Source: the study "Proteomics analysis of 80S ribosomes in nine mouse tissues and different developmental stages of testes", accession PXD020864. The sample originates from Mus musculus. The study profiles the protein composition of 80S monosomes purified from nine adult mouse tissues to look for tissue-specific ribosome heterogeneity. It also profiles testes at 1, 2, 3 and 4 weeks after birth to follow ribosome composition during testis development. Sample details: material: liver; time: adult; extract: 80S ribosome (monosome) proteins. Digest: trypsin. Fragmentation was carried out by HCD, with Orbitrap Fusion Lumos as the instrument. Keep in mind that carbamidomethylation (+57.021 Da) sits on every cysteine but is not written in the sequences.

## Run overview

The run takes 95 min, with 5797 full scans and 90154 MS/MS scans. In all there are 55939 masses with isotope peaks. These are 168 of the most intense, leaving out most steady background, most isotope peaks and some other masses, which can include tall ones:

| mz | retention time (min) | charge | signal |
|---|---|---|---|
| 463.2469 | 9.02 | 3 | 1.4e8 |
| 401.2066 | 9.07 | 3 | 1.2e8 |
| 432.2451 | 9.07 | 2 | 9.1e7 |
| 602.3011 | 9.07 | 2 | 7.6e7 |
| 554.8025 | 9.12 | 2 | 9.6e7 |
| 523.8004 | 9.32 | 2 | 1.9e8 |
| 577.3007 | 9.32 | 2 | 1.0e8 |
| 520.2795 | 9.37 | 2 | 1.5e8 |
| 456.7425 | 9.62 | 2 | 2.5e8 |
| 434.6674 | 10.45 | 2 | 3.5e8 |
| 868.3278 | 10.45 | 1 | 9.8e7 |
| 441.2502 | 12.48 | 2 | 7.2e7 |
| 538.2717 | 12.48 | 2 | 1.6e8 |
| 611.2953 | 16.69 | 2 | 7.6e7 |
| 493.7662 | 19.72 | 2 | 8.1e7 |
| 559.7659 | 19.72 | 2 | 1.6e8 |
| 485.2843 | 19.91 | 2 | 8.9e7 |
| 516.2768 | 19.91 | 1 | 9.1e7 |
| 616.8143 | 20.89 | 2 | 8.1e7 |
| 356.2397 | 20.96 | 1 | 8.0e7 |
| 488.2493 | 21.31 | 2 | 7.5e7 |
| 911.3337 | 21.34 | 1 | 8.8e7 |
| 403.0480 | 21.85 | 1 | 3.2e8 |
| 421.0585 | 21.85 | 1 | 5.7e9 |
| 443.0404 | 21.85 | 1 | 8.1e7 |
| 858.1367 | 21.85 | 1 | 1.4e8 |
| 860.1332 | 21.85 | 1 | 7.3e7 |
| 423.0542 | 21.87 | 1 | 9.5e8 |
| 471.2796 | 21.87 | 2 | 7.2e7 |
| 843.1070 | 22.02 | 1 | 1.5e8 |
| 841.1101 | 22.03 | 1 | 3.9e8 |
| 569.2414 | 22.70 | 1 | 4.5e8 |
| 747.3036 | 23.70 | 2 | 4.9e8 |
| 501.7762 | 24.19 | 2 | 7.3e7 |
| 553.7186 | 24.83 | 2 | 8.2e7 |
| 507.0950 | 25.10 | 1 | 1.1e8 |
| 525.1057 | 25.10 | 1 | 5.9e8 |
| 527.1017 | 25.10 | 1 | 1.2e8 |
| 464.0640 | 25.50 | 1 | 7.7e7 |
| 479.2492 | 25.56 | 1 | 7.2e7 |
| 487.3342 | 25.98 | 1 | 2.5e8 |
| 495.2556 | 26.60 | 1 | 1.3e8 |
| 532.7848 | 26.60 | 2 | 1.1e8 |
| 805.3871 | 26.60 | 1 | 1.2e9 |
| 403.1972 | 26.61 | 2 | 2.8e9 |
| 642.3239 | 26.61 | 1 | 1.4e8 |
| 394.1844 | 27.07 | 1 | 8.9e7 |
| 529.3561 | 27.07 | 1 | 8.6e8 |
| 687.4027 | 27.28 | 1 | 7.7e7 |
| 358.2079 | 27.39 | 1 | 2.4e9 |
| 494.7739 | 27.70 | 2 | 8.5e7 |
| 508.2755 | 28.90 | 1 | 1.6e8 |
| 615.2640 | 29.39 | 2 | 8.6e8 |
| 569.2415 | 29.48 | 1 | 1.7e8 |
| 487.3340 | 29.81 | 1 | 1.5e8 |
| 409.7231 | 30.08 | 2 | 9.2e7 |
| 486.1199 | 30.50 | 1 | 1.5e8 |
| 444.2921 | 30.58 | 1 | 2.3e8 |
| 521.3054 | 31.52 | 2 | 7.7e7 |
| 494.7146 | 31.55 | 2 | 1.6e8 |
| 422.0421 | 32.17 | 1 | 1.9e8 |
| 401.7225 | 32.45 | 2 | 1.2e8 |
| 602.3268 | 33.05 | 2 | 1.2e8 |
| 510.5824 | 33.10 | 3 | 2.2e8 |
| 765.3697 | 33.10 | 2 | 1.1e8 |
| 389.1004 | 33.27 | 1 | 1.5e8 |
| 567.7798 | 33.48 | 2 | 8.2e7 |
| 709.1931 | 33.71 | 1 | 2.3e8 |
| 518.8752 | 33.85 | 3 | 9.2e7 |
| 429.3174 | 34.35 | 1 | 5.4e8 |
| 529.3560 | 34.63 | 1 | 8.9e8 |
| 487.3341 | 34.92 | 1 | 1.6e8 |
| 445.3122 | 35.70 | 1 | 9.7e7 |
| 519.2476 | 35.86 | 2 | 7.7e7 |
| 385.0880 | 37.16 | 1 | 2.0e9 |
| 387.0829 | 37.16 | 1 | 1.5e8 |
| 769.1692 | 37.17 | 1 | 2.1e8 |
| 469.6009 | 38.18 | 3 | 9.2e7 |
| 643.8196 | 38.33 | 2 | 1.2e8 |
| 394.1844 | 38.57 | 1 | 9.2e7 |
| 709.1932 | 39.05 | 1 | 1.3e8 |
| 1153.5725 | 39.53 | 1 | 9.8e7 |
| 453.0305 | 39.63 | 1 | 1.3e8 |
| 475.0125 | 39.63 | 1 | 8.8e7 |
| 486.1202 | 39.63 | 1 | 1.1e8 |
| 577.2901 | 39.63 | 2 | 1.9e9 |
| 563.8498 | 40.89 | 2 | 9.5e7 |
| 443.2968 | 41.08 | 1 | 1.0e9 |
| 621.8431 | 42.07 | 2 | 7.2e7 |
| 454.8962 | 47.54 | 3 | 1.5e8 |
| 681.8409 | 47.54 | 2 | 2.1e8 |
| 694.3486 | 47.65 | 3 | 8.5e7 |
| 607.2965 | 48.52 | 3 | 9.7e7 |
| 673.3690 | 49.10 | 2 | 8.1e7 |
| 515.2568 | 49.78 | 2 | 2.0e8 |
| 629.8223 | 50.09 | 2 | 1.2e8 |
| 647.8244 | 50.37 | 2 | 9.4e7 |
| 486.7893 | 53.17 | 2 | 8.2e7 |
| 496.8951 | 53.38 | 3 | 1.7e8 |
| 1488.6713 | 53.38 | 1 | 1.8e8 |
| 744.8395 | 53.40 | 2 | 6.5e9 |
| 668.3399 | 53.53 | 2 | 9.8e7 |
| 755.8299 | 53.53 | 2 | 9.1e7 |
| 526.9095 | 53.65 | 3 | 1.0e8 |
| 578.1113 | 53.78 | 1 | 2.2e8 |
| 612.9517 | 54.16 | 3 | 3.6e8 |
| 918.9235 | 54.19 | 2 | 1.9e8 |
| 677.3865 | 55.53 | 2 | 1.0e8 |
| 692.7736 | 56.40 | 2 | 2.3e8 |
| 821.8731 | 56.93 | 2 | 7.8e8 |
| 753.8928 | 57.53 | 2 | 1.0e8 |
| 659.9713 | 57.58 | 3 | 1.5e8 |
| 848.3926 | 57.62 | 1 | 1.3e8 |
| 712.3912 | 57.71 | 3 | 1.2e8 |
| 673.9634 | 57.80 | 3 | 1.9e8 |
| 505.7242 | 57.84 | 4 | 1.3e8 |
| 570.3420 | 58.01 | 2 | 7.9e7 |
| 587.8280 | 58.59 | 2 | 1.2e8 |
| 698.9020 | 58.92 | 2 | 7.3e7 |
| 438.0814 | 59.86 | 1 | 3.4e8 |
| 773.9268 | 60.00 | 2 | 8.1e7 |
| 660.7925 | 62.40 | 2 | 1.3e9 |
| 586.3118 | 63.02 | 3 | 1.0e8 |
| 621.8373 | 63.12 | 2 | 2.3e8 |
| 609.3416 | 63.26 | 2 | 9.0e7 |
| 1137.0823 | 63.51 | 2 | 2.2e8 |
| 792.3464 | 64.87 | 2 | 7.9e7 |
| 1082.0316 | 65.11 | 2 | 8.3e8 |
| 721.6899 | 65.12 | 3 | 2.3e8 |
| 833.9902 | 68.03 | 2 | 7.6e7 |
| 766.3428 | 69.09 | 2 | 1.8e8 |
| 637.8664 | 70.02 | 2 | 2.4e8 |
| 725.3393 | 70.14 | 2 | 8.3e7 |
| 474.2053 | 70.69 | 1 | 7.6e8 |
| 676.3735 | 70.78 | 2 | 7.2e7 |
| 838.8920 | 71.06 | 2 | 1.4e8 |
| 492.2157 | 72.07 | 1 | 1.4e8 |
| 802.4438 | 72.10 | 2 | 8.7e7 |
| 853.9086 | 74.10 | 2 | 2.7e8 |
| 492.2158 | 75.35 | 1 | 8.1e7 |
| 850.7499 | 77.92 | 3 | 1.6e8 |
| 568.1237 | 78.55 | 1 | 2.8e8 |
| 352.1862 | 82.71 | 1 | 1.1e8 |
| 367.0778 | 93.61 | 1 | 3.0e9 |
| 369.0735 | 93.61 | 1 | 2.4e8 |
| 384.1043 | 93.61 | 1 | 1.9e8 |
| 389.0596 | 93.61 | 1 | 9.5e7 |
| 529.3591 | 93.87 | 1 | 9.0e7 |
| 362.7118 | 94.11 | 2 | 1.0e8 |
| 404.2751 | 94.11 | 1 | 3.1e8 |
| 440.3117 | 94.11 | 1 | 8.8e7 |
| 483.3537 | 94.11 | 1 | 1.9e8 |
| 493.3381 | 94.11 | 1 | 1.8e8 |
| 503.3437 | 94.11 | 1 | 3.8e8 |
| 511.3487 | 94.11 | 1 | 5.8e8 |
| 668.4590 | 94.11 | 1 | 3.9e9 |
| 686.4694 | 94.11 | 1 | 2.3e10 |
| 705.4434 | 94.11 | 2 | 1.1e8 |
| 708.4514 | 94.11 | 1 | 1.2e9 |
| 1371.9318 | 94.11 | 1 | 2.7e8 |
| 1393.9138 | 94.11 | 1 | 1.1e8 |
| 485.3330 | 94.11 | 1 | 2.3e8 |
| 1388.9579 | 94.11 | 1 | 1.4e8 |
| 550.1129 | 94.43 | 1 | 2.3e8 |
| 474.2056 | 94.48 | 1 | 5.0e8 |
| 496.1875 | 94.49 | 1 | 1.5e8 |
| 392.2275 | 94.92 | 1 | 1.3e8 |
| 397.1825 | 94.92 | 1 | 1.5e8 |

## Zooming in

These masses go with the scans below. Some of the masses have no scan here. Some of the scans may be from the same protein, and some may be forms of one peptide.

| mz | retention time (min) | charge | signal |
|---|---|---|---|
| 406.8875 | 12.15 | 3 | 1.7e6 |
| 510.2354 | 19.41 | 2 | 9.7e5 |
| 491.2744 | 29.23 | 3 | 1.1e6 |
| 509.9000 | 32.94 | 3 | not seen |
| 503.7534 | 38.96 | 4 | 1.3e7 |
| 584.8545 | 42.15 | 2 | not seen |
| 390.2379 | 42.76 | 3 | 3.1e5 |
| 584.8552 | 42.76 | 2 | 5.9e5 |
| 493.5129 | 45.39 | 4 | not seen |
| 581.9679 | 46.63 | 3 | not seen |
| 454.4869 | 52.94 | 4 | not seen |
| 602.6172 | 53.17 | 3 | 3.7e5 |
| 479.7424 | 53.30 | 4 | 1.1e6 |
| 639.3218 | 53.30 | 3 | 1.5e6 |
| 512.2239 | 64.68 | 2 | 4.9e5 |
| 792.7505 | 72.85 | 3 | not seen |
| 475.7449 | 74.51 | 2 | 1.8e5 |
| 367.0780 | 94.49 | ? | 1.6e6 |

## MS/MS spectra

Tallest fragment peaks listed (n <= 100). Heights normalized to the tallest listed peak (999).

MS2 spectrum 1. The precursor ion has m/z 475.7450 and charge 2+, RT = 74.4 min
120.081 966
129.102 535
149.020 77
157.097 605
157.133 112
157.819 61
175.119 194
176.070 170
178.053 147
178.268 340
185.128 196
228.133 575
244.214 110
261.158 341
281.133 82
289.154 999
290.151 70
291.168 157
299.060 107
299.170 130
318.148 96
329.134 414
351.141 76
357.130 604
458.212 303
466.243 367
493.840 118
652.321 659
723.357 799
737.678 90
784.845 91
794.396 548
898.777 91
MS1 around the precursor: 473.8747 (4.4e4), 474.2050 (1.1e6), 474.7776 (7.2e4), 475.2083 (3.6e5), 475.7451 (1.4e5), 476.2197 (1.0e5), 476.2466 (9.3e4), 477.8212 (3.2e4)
Fragment matches: 723.357 y5, 652.321 y4, 157.097 b1, 228.133 b2, 794.396 y6, 129.102 a1, 466.243 y3, 175.119 y1, 299.170 b3, 318.148 y4-NH3^2+
Putative peptide: (+43.01)-LAAWYQR (85%)

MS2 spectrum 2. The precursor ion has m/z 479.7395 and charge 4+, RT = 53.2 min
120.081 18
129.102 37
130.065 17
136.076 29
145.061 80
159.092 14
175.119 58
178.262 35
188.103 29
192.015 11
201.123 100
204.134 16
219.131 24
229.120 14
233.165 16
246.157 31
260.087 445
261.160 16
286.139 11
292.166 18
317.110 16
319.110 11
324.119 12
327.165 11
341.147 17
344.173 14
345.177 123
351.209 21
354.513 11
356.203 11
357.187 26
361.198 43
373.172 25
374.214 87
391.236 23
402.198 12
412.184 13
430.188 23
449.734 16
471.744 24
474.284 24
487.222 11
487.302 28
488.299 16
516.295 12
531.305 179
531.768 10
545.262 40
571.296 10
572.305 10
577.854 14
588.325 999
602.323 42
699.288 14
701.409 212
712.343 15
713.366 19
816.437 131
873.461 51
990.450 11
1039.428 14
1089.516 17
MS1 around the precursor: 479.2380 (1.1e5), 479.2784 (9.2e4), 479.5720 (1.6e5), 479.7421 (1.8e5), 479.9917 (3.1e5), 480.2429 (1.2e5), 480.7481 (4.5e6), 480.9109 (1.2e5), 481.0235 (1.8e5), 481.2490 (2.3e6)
Fragment matches: 374.214 y3, 175.119 y1, 602.323 y5, 545.262 b8^2+, 246.157 y2, 136.076 immonium Y, 487.302 y4, 357.187 y3-NH3, 391.236 b3, 292.166 b2, 1089.516 b8, 159.092 immonium W, 356.203 y3-H2O
Putative peptide: YKVPDHWYPQDLQAR (90%)

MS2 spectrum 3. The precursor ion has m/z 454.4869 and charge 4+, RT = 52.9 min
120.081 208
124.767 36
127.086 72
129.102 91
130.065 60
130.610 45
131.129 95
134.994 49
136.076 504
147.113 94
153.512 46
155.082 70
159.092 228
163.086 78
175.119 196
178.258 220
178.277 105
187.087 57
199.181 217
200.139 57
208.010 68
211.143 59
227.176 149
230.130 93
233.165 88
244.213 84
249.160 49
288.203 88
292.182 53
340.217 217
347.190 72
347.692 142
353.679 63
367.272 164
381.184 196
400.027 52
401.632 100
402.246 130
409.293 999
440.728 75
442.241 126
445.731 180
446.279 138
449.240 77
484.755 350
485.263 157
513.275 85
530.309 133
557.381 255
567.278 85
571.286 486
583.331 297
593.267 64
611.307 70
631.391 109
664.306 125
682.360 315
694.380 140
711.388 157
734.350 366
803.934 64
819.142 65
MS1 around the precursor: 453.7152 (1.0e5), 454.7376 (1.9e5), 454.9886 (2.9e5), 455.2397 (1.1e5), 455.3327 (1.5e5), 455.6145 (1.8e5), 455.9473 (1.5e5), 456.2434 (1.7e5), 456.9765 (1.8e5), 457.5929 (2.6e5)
Fragment matches: 136.076 immonium Y, 571.286 b5, 734.350 b6, 484.755 y8^2+, 583.331 y5, 159.092 immonium W, 175.119 y1, 711.388 y6, 446.279 y4, 442.241 b4, 288.203 y2, 449.240 y7^2+, 440.728 y7-NH3^2+, 347.190 y6-H2O^2+
Putative peptide: ARVDEYLAWQHTGLR (99%)

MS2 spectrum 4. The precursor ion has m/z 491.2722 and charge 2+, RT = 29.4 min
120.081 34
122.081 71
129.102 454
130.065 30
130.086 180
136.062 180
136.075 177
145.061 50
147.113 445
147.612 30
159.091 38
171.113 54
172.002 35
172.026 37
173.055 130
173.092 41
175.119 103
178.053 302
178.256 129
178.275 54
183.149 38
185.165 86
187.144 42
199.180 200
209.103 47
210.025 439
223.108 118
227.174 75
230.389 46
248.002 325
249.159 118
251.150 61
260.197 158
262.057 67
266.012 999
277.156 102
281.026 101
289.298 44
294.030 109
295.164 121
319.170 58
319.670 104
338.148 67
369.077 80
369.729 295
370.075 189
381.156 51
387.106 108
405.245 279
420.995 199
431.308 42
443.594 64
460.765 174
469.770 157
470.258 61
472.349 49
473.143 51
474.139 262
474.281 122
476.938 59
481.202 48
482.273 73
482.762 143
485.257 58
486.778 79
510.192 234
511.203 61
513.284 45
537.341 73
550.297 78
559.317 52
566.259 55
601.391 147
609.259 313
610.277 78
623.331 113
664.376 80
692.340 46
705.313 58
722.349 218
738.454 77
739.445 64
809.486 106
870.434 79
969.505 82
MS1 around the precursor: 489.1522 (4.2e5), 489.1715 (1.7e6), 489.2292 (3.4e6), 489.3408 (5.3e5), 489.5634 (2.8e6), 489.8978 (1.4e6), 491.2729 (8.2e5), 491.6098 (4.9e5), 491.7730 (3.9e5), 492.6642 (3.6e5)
Fragment matches: 129.102 y1-H2O, 147.113 y1, 609.259 b5, 369.729 y6^2+, 405.245 y7^2+, 510.192 b4, 722.349 b6, 130.086 y1-NH3, 260.197 y2, 601.391 y5, 482.762 precursor-NH3^2+, 173.055 b1, 809.486 y7, 738.454 y6, 338.148 int. AHE, 145.061 a1, 472.349 y4
Putative peptide: (+43.01)-EAHEVILK (90%)

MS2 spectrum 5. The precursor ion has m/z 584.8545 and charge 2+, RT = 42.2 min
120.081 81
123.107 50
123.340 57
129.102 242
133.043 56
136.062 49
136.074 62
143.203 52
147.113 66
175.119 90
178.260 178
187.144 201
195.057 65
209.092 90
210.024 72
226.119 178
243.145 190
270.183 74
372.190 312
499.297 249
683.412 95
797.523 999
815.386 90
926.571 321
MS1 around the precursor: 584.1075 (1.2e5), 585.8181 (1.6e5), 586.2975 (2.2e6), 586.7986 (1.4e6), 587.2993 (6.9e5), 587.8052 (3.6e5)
Fragment matches: 797.523 y7, 926.571 y8, 372.190 b3, 243.145 b2, 226.119 b2-NH3, 175.119 y1
Putative peptide: NKEPILSVLR (90%)

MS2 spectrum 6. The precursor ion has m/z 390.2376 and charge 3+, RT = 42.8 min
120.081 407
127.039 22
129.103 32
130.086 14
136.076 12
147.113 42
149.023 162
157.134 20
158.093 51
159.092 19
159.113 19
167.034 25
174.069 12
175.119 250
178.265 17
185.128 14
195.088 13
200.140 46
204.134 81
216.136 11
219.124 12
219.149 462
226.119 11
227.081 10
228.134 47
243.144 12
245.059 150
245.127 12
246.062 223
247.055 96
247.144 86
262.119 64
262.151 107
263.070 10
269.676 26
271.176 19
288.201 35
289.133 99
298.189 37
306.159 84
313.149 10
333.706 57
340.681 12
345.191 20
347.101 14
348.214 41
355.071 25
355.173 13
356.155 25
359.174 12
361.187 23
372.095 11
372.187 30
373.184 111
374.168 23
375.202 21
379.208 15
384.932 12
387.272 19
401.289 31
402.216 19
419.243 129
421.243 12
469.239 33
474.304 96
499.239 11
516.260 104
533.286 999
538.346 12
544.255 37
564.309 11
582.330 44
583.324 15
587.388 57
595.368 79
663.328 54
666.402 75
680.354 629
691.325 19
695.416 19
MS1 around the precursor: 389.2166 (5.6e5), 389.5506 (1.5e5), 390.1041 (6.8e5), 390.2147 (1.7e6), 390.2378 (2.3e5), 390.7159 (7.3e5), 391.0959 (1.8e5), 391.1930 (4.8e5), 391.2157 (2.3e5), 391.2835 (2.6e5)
The same neutral mass as scan 5, at another charge. The peaks in common include that scan's b2, b3 and y1.
Fragment matches: 175.119 y1, 474.304 y4, 587.388 y5, 158.093 y1-NH3, 582.330 b5, 348.214 b6^2+, 288.201 y2, 469.239 b4, 372.187 b3, 695.416 b6, 271.176 y2-NH3, 387.272 y3, 243.144 b2, 564.309 b5-H2O, 226.119 b2-NH3
Putative peptide: NKEPILSVLR (90%)

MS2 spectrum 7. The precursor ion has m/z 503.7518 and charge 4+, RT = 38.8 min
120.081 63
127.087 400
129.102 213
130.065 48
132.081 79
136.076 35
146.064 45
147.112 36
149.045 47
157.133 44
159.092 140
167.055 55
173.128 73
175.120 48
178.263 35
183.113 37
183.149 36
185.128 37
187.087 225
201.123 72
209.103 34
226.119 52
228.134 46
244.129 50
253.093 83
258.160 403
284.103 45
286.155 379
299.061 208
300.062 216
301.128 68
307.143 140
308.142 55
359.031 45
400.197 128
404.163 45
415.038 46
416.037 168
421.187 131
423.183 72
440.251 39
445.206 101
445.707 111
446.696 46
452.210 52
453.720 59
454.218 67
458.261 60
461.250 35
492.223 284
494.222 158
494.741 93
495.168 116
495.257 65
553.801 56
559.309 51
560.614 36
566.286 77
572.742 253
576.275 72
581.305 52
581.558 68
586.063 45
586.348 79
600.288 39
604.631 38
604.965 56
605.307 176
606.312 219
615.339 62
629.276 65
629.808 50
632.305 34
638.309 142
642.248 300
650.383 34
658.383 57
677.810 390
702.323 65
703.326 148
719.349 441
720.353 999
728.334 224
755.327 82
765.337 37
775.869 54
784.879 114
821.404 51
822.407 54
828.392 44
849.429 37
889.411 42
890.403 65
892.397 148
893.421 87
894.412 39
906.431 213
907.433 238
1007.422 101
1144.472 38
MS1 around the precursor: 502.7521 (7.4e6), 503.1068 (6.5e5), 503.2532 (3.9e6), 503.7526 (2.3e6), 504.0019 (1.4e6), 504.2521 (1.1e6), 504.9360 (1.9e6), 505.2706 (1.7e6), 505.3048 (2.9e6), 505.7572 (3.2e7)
Fragment matches: 677.810 y10^2+, 642.248 y4, 572.742 y8^2+, 728.334 y11^2+, 906.431 y14^2+, 892.397 y6, 638.309 y15^3+, 784.879 y12^2+, 1007.422 y7, 755.327 y5, 566.286 y13^3+, 173.128 a2, 201.123 b2, 629.276 y9^2+, 120.081 immonium F, 458.261 int. TDKL, 453.720 y14^4+, 658.383 b6, 604.965 y14^3+ isotope, 775.869 y12-H2O^2+, 452.210 y10^3+, 175.120 y1, 446.696 y6^2+, 600.288 int. PIHDH, 1144.472 y8, 604.631 y14^3+, 183.113 b2-H2O
Putative peptide: VTDKLTPIHDHIFCCR (99%)
Probably co-isolated: VWNLANCK [z=2] - 147.112 y1, 286.155 b2, 307.143 y2, 400.197 b3, 421.187 y3, 492.223 y4, 605.307 y5, 719.349 y6

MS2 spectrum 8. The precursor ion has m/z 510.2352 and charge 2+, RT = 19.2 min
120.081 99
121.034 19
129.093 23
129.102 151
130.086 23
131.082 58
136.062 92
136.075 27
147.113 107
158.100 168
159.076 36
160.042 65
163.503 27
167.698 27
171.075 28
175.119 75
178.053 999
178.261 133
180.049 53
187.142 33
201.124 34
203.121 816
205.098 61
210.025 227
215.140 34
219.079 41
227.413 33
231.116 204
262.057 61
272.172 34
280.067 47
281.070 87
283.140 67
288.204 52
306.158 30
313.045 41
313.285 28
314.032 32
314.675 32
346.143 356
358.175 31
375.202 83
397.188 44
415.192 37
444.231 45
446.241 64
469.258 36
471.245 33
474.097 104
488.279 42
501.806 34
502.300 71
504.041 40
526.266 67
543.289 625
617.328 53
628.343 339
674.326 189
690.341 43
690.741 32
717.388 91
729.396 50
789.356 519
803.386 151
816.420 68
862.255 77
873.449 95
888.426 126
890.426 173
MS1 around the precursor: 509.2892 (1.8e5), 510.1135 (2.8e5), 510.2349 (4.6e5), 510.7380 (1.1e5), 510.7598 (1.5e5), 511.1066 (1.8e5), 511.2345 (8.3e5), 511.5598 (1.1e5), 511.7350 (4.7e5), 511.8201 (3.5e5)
Fragment matches: 203.121 a2, 543.289 y5, 789.356 y7, 346.143 b3, 231.116 b2, 674.326 y6, 129.102 y1-H2O, 888.426 y8, 147.113 y1, 375.202 y3, 526.266 y5-NH3, 283.140 int. PAN, 358.175 y3-NH3, 130.086 y1-NH3
Putative peptide: MVDMPANNK (99%)
Probably co-isolated: MSGEEAEIR [z=2] - 175.119 y1, 219.079 b2, 288.204 y2, 488.279 y4, 617.328 y5, 803.386 y7, 890.426 y8

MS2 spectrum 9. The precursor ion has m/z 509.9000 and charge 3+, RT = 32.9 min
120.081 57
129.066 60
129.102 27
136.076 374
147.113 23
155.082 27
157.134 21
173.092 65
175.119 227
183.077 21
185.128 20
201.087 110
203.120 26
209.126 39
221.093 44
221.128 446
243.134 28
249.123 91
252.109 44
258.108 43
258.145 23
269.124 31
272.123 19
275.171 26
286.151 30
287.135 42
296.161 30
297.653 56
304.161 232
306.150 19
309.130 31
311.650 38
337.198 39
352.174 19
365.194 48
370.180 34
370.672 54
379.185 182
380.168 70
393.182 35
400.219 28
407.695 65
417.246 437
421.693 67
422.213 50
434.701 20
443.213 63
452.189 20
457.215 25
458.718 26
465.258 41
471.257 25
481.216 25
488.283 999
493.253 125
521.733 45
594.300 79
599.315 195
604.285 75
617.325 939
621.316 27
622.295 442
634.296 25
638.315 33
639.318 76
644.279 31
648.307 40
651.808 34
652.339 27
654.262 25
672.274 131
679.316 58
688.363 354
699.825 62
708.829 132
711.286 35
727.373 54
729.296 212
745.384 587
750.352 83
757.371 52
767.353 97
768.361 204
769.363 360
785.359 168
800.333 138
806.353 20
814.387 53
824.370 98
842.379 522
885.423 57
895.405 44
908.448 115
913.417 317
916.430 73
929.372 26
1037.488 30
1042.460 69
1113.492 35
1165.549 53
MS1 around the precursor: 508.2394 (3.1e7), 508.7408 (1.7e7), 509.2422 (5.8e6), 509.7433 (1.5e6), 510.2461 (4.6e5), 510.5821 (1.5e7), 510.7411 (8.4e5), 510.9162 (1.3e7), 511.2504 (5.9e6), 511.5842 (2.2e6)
Fragment matches: none
Putative peptide: unidentified

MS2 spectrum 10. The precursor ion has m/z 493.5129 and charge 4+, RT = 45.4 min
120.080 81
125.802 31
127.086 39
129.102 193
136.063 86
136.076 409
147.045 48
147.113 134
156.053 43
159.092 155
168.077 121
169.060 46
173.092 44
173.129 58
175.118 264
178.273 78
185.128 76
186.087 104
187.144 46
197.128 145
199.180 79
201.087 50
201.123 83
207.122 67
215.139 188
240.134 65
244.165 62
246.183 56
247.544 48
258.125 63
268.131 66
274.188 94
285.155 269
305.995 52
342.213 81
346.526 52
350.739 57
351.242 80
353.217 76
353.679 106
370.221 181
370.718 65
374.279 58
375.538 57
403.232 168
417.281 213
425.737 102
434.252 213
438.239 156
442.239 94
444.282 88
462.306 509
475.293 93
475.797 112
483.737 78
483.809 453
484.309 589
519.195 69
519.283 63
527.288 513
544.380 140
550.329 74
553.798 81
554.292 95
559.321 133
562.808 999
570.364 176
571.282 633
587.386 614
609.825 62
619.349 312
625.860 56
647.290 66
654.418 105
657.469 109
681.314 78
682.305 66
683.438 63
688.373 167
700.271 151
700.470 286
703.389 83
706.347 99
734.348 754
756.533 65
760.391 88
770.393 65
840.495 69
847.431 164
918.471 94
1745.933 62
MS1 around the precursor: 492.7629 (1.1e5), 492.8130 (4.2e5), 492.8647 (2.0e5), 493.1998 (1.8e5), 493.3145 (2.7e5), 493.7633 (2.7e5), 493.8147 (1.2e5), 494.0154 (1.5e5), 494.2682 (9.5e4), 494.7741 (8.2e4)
Relative to scan 3, this peptide measures about 156.10 Da heavier. Shared peaks include that scan's b4, b5, b6 and y1. Moved by the same mass, divided by the ion's charge: that scan's y7^2+ to 527.288 (y8^2+ here), y8^2+ to 562.808 (y9^2+ here).
Fragment matches: 562.808 y9^2+, 734.348 b6, 571.282 b5, 527.288 y8^2+, 136.076 immonium Y, 619.349 y10^2+, 175.118 y1, 434.252 y7^2+, 370.221 y6^2+, 847.431 b7, 159.092 immonium W, 425.737 y7-NH3^2+, 706.347 a6, 554.292 y9-NH3^2+, 442.239 b4, 918.471 b8, 553.798 y9-H2O^2+, 375.538 y9^3+
Putative peptide: ARVDEYLAWQHTGLRR (99%)

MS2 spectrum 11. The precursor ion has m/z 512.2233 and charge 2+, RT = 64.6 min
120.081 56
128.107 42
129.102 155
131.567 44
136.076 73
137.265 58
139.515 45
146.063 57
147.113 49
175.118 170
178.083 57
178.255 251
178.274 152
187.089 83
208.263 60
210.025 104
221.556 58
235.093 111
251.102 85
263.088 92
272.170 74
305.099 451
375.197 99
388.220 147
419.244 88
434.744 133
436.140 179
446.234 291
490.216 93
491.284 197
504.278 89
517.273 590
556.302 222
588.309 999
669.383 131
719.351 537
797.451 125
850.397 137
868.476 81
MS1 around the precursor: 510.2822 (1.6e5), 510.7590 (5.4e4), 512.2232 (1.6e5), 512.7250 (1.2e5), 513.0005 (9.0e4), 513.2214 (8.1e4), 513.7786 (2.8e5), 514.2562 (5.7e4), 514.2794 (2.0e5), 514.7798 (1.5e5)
Fragment matches: 588.309 y6, 517.273 y5, 719.351 y7, 305.099 b2, 446.234 y4, 436.140 b3, 175.118 y1, 850.397 y8, 235.093 int. MM-CO, 375.197 y3, 263.088 int. MM, 146.063 a1
Putative peptide: (+42.01)-MMMAAAAER (99%)

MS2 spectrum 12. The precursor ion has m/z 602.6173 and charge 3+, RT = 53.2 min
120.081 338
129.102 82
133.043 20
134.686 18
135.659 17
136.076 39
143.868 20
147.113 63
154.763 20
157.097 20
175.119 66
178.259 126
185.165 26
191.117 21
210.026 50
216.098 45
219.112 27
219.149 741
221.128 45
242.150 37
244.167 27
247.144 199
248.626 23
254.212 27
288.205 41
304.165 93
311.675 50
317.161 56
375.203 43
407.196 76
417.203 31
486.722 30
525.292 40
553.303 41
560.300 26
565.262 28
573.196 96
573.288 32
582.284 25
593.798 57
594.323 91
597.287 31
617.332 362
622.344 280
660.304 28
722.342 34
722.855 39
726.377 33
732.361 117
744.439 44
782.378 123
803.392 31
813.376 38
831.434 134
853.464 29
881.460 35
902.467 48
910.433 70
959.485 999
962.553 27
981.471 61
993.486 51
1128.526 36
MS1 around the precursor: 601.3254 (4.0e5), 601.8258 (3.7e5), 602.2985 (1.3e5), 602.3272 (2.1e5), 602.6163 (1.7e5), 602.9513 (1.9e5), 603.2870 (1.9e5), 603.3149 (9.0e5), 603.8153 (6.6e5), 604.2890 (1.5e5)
Fragment matches: 120.081 immonium F, 622.344 y6, 782.378 y7, 910.433 y8, 175.119 y1, 981.471 y9, 311.675 y6^2+, 216.098 b3, 525.292 y5, 1128.526 y10, 722.342 y13^2+, 660.304 b7-H2O, 133.043 immonium C(cam)
Putative peptide: GGTFTDVFAQCPGGHVR (99%)
Probably co-isolated: FVGAVDPIMEK [z=2] - 147.113 y1, 247.144 b2, 304.165 b3, 375.203 b4, 407.196 y3, 617.332 y5, 732.361 y6, 831.434 y7, 902.467 y8, 959.485 y9

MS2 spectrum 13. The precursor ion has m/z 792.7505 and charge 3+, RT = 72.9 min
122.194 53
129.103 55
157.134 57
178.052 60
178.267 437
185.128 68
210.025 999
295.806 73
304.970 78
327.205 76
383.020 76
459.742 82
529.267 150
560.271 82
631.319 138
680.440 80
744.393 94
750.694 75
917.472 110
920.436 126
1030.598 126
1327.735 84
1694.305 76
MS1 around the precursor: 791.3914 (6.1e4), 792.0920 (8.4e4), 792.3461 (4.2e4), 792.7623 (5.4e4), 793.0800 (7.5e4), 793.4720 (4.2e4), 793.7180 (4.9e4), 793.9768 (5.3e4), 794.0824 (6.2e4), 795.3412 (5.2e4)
Fragment matches: 631.319 y5, 744.393 y6, 327.205 b3
Putative peptide: KPTHLNSHEKAKMELPLDMR via the M+1 peak (60%) or GADKVNTFSALLLEPYKPPSTQ (15%)

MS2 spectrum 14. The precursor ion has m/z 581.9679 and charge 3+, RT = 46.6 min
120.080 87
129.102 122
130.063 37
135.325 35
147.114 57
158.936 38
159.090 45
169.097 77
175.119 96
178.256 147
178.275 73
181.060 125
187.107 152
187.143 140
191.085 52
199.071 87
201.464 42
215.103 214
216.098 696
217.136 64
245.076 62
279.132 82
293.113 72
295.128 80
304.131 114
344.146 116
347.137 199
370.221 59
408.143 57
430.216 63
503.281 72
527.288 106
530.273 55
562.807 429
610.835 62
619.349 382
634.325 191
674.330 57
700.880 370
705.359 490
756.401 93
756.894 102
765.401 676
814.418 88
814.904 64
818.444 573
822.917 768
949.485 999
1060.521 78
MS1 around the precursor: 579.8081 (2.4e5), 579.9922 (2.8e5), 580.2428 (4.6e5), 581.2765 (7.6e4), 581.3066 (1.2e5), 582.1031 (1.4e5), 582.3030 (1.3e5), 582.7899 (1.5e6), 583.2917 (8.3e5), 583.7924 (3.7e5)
Against scan 10, the neutral mass is about 227.14 Da lighter. Shared peaks include that scan's y1, y6^2+, y8^2+, y9^2+ and y10^2+. Shifted by that mass: scan 10's b4 to 215.103 (b2 here), b5 to 344.146 (b3 here).
Fragment matches: 822.917 y13^2+, 765.401 y12^2+, 562.807 y9^2+, 619.349 y10^2+, 700.880 y11^2+, 215.103 b2, 187.107 a2, 344.146 b3, 527.288 y8^2+, 756.894 y12-NH3^2+, 175.119 y1, 756.401 y12-H2O^2+, 293.113 int. EY, 245.076 int. DE, 610.835 y10-NH3^2+, 370.221 y6^2+, 408.143 int. DEY, 159.090 immonium W
Putative peptide: VDEYLAWQHTGLRR (99%)
Probably co-isolated: SQMLAMNIEK [z=2] - 147.114 y1, 216.098 b2, 347.137 b3, 503.281 y4, 634.325 y5, 705.359 y6, 818.444 y7, 949.485 y8

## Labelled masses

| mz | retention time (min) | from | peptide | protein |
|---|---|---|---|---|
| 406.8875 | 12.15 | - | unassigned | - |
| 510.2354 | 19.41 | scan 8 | MVDMPANNK | Mettl26 |
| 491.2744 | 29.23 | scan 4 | (+43.01)-EAHEVILK | Gstt1 |
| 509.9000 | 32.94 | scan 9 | unassigned | - |
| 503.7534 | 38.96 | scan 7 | VTDKLTPIHDHIFCCR | Psmb6 |
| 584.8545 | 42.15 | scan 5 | NKEPILSVLR | Mettl26 |
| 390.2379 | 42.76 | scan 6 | NKEPILSVLR | Mettl26 |
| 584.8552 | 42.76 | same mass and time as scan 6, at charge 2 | NKEPILSVLR | Mettl26 |
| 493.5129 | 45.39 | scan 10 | ARVDEYLAWQHTGLRR | Gstt1 |
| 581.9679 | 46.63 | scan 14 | VDEYLAWQHTGLRR | Gstt1 |
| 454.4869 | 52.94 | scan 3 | ARVDEYLAWQHTGLR | Gstt1 |
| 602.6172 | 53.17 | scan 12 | GGTFTDVFAQCPGGHVR | Oplah |
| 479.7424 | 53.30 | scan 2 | YKVPDHWYPQDLQAR | Gstt1 |
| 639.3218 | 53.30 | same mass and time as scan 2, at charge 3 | YKVPDHWYPQDLQAR | Gstt1 |
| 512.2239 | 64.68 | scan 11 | (+42.01)-MMMAAAAER | Mettl26 |
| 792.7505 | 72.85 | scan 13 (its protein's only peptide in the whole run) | KPTHLNSHEKAKMELPLDMR via the M+1 peak (uncertain) | Cenpc, if the peptide is right (rests on one peptide) |
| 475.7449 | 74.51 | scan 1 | (+43.01)-LAAWYQR | Gstt1 |
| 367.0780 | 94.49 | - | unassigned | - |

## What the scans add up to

- Scans 1, 2, 3, 4, 10 and 14: 6 peptides of Glutathione S-transferase theta-1 (Gstt1, Q64471). These scans cover residues 78-108, 191-197 and 209-216 of its 240 residues.
- Scans 5, 6, 8 and 11: 3 peptides of Methyltransferase-like 26 (Mettl26, Q9DCS2). These scans cover residues 1-19 and 189-197 of its 204 residues.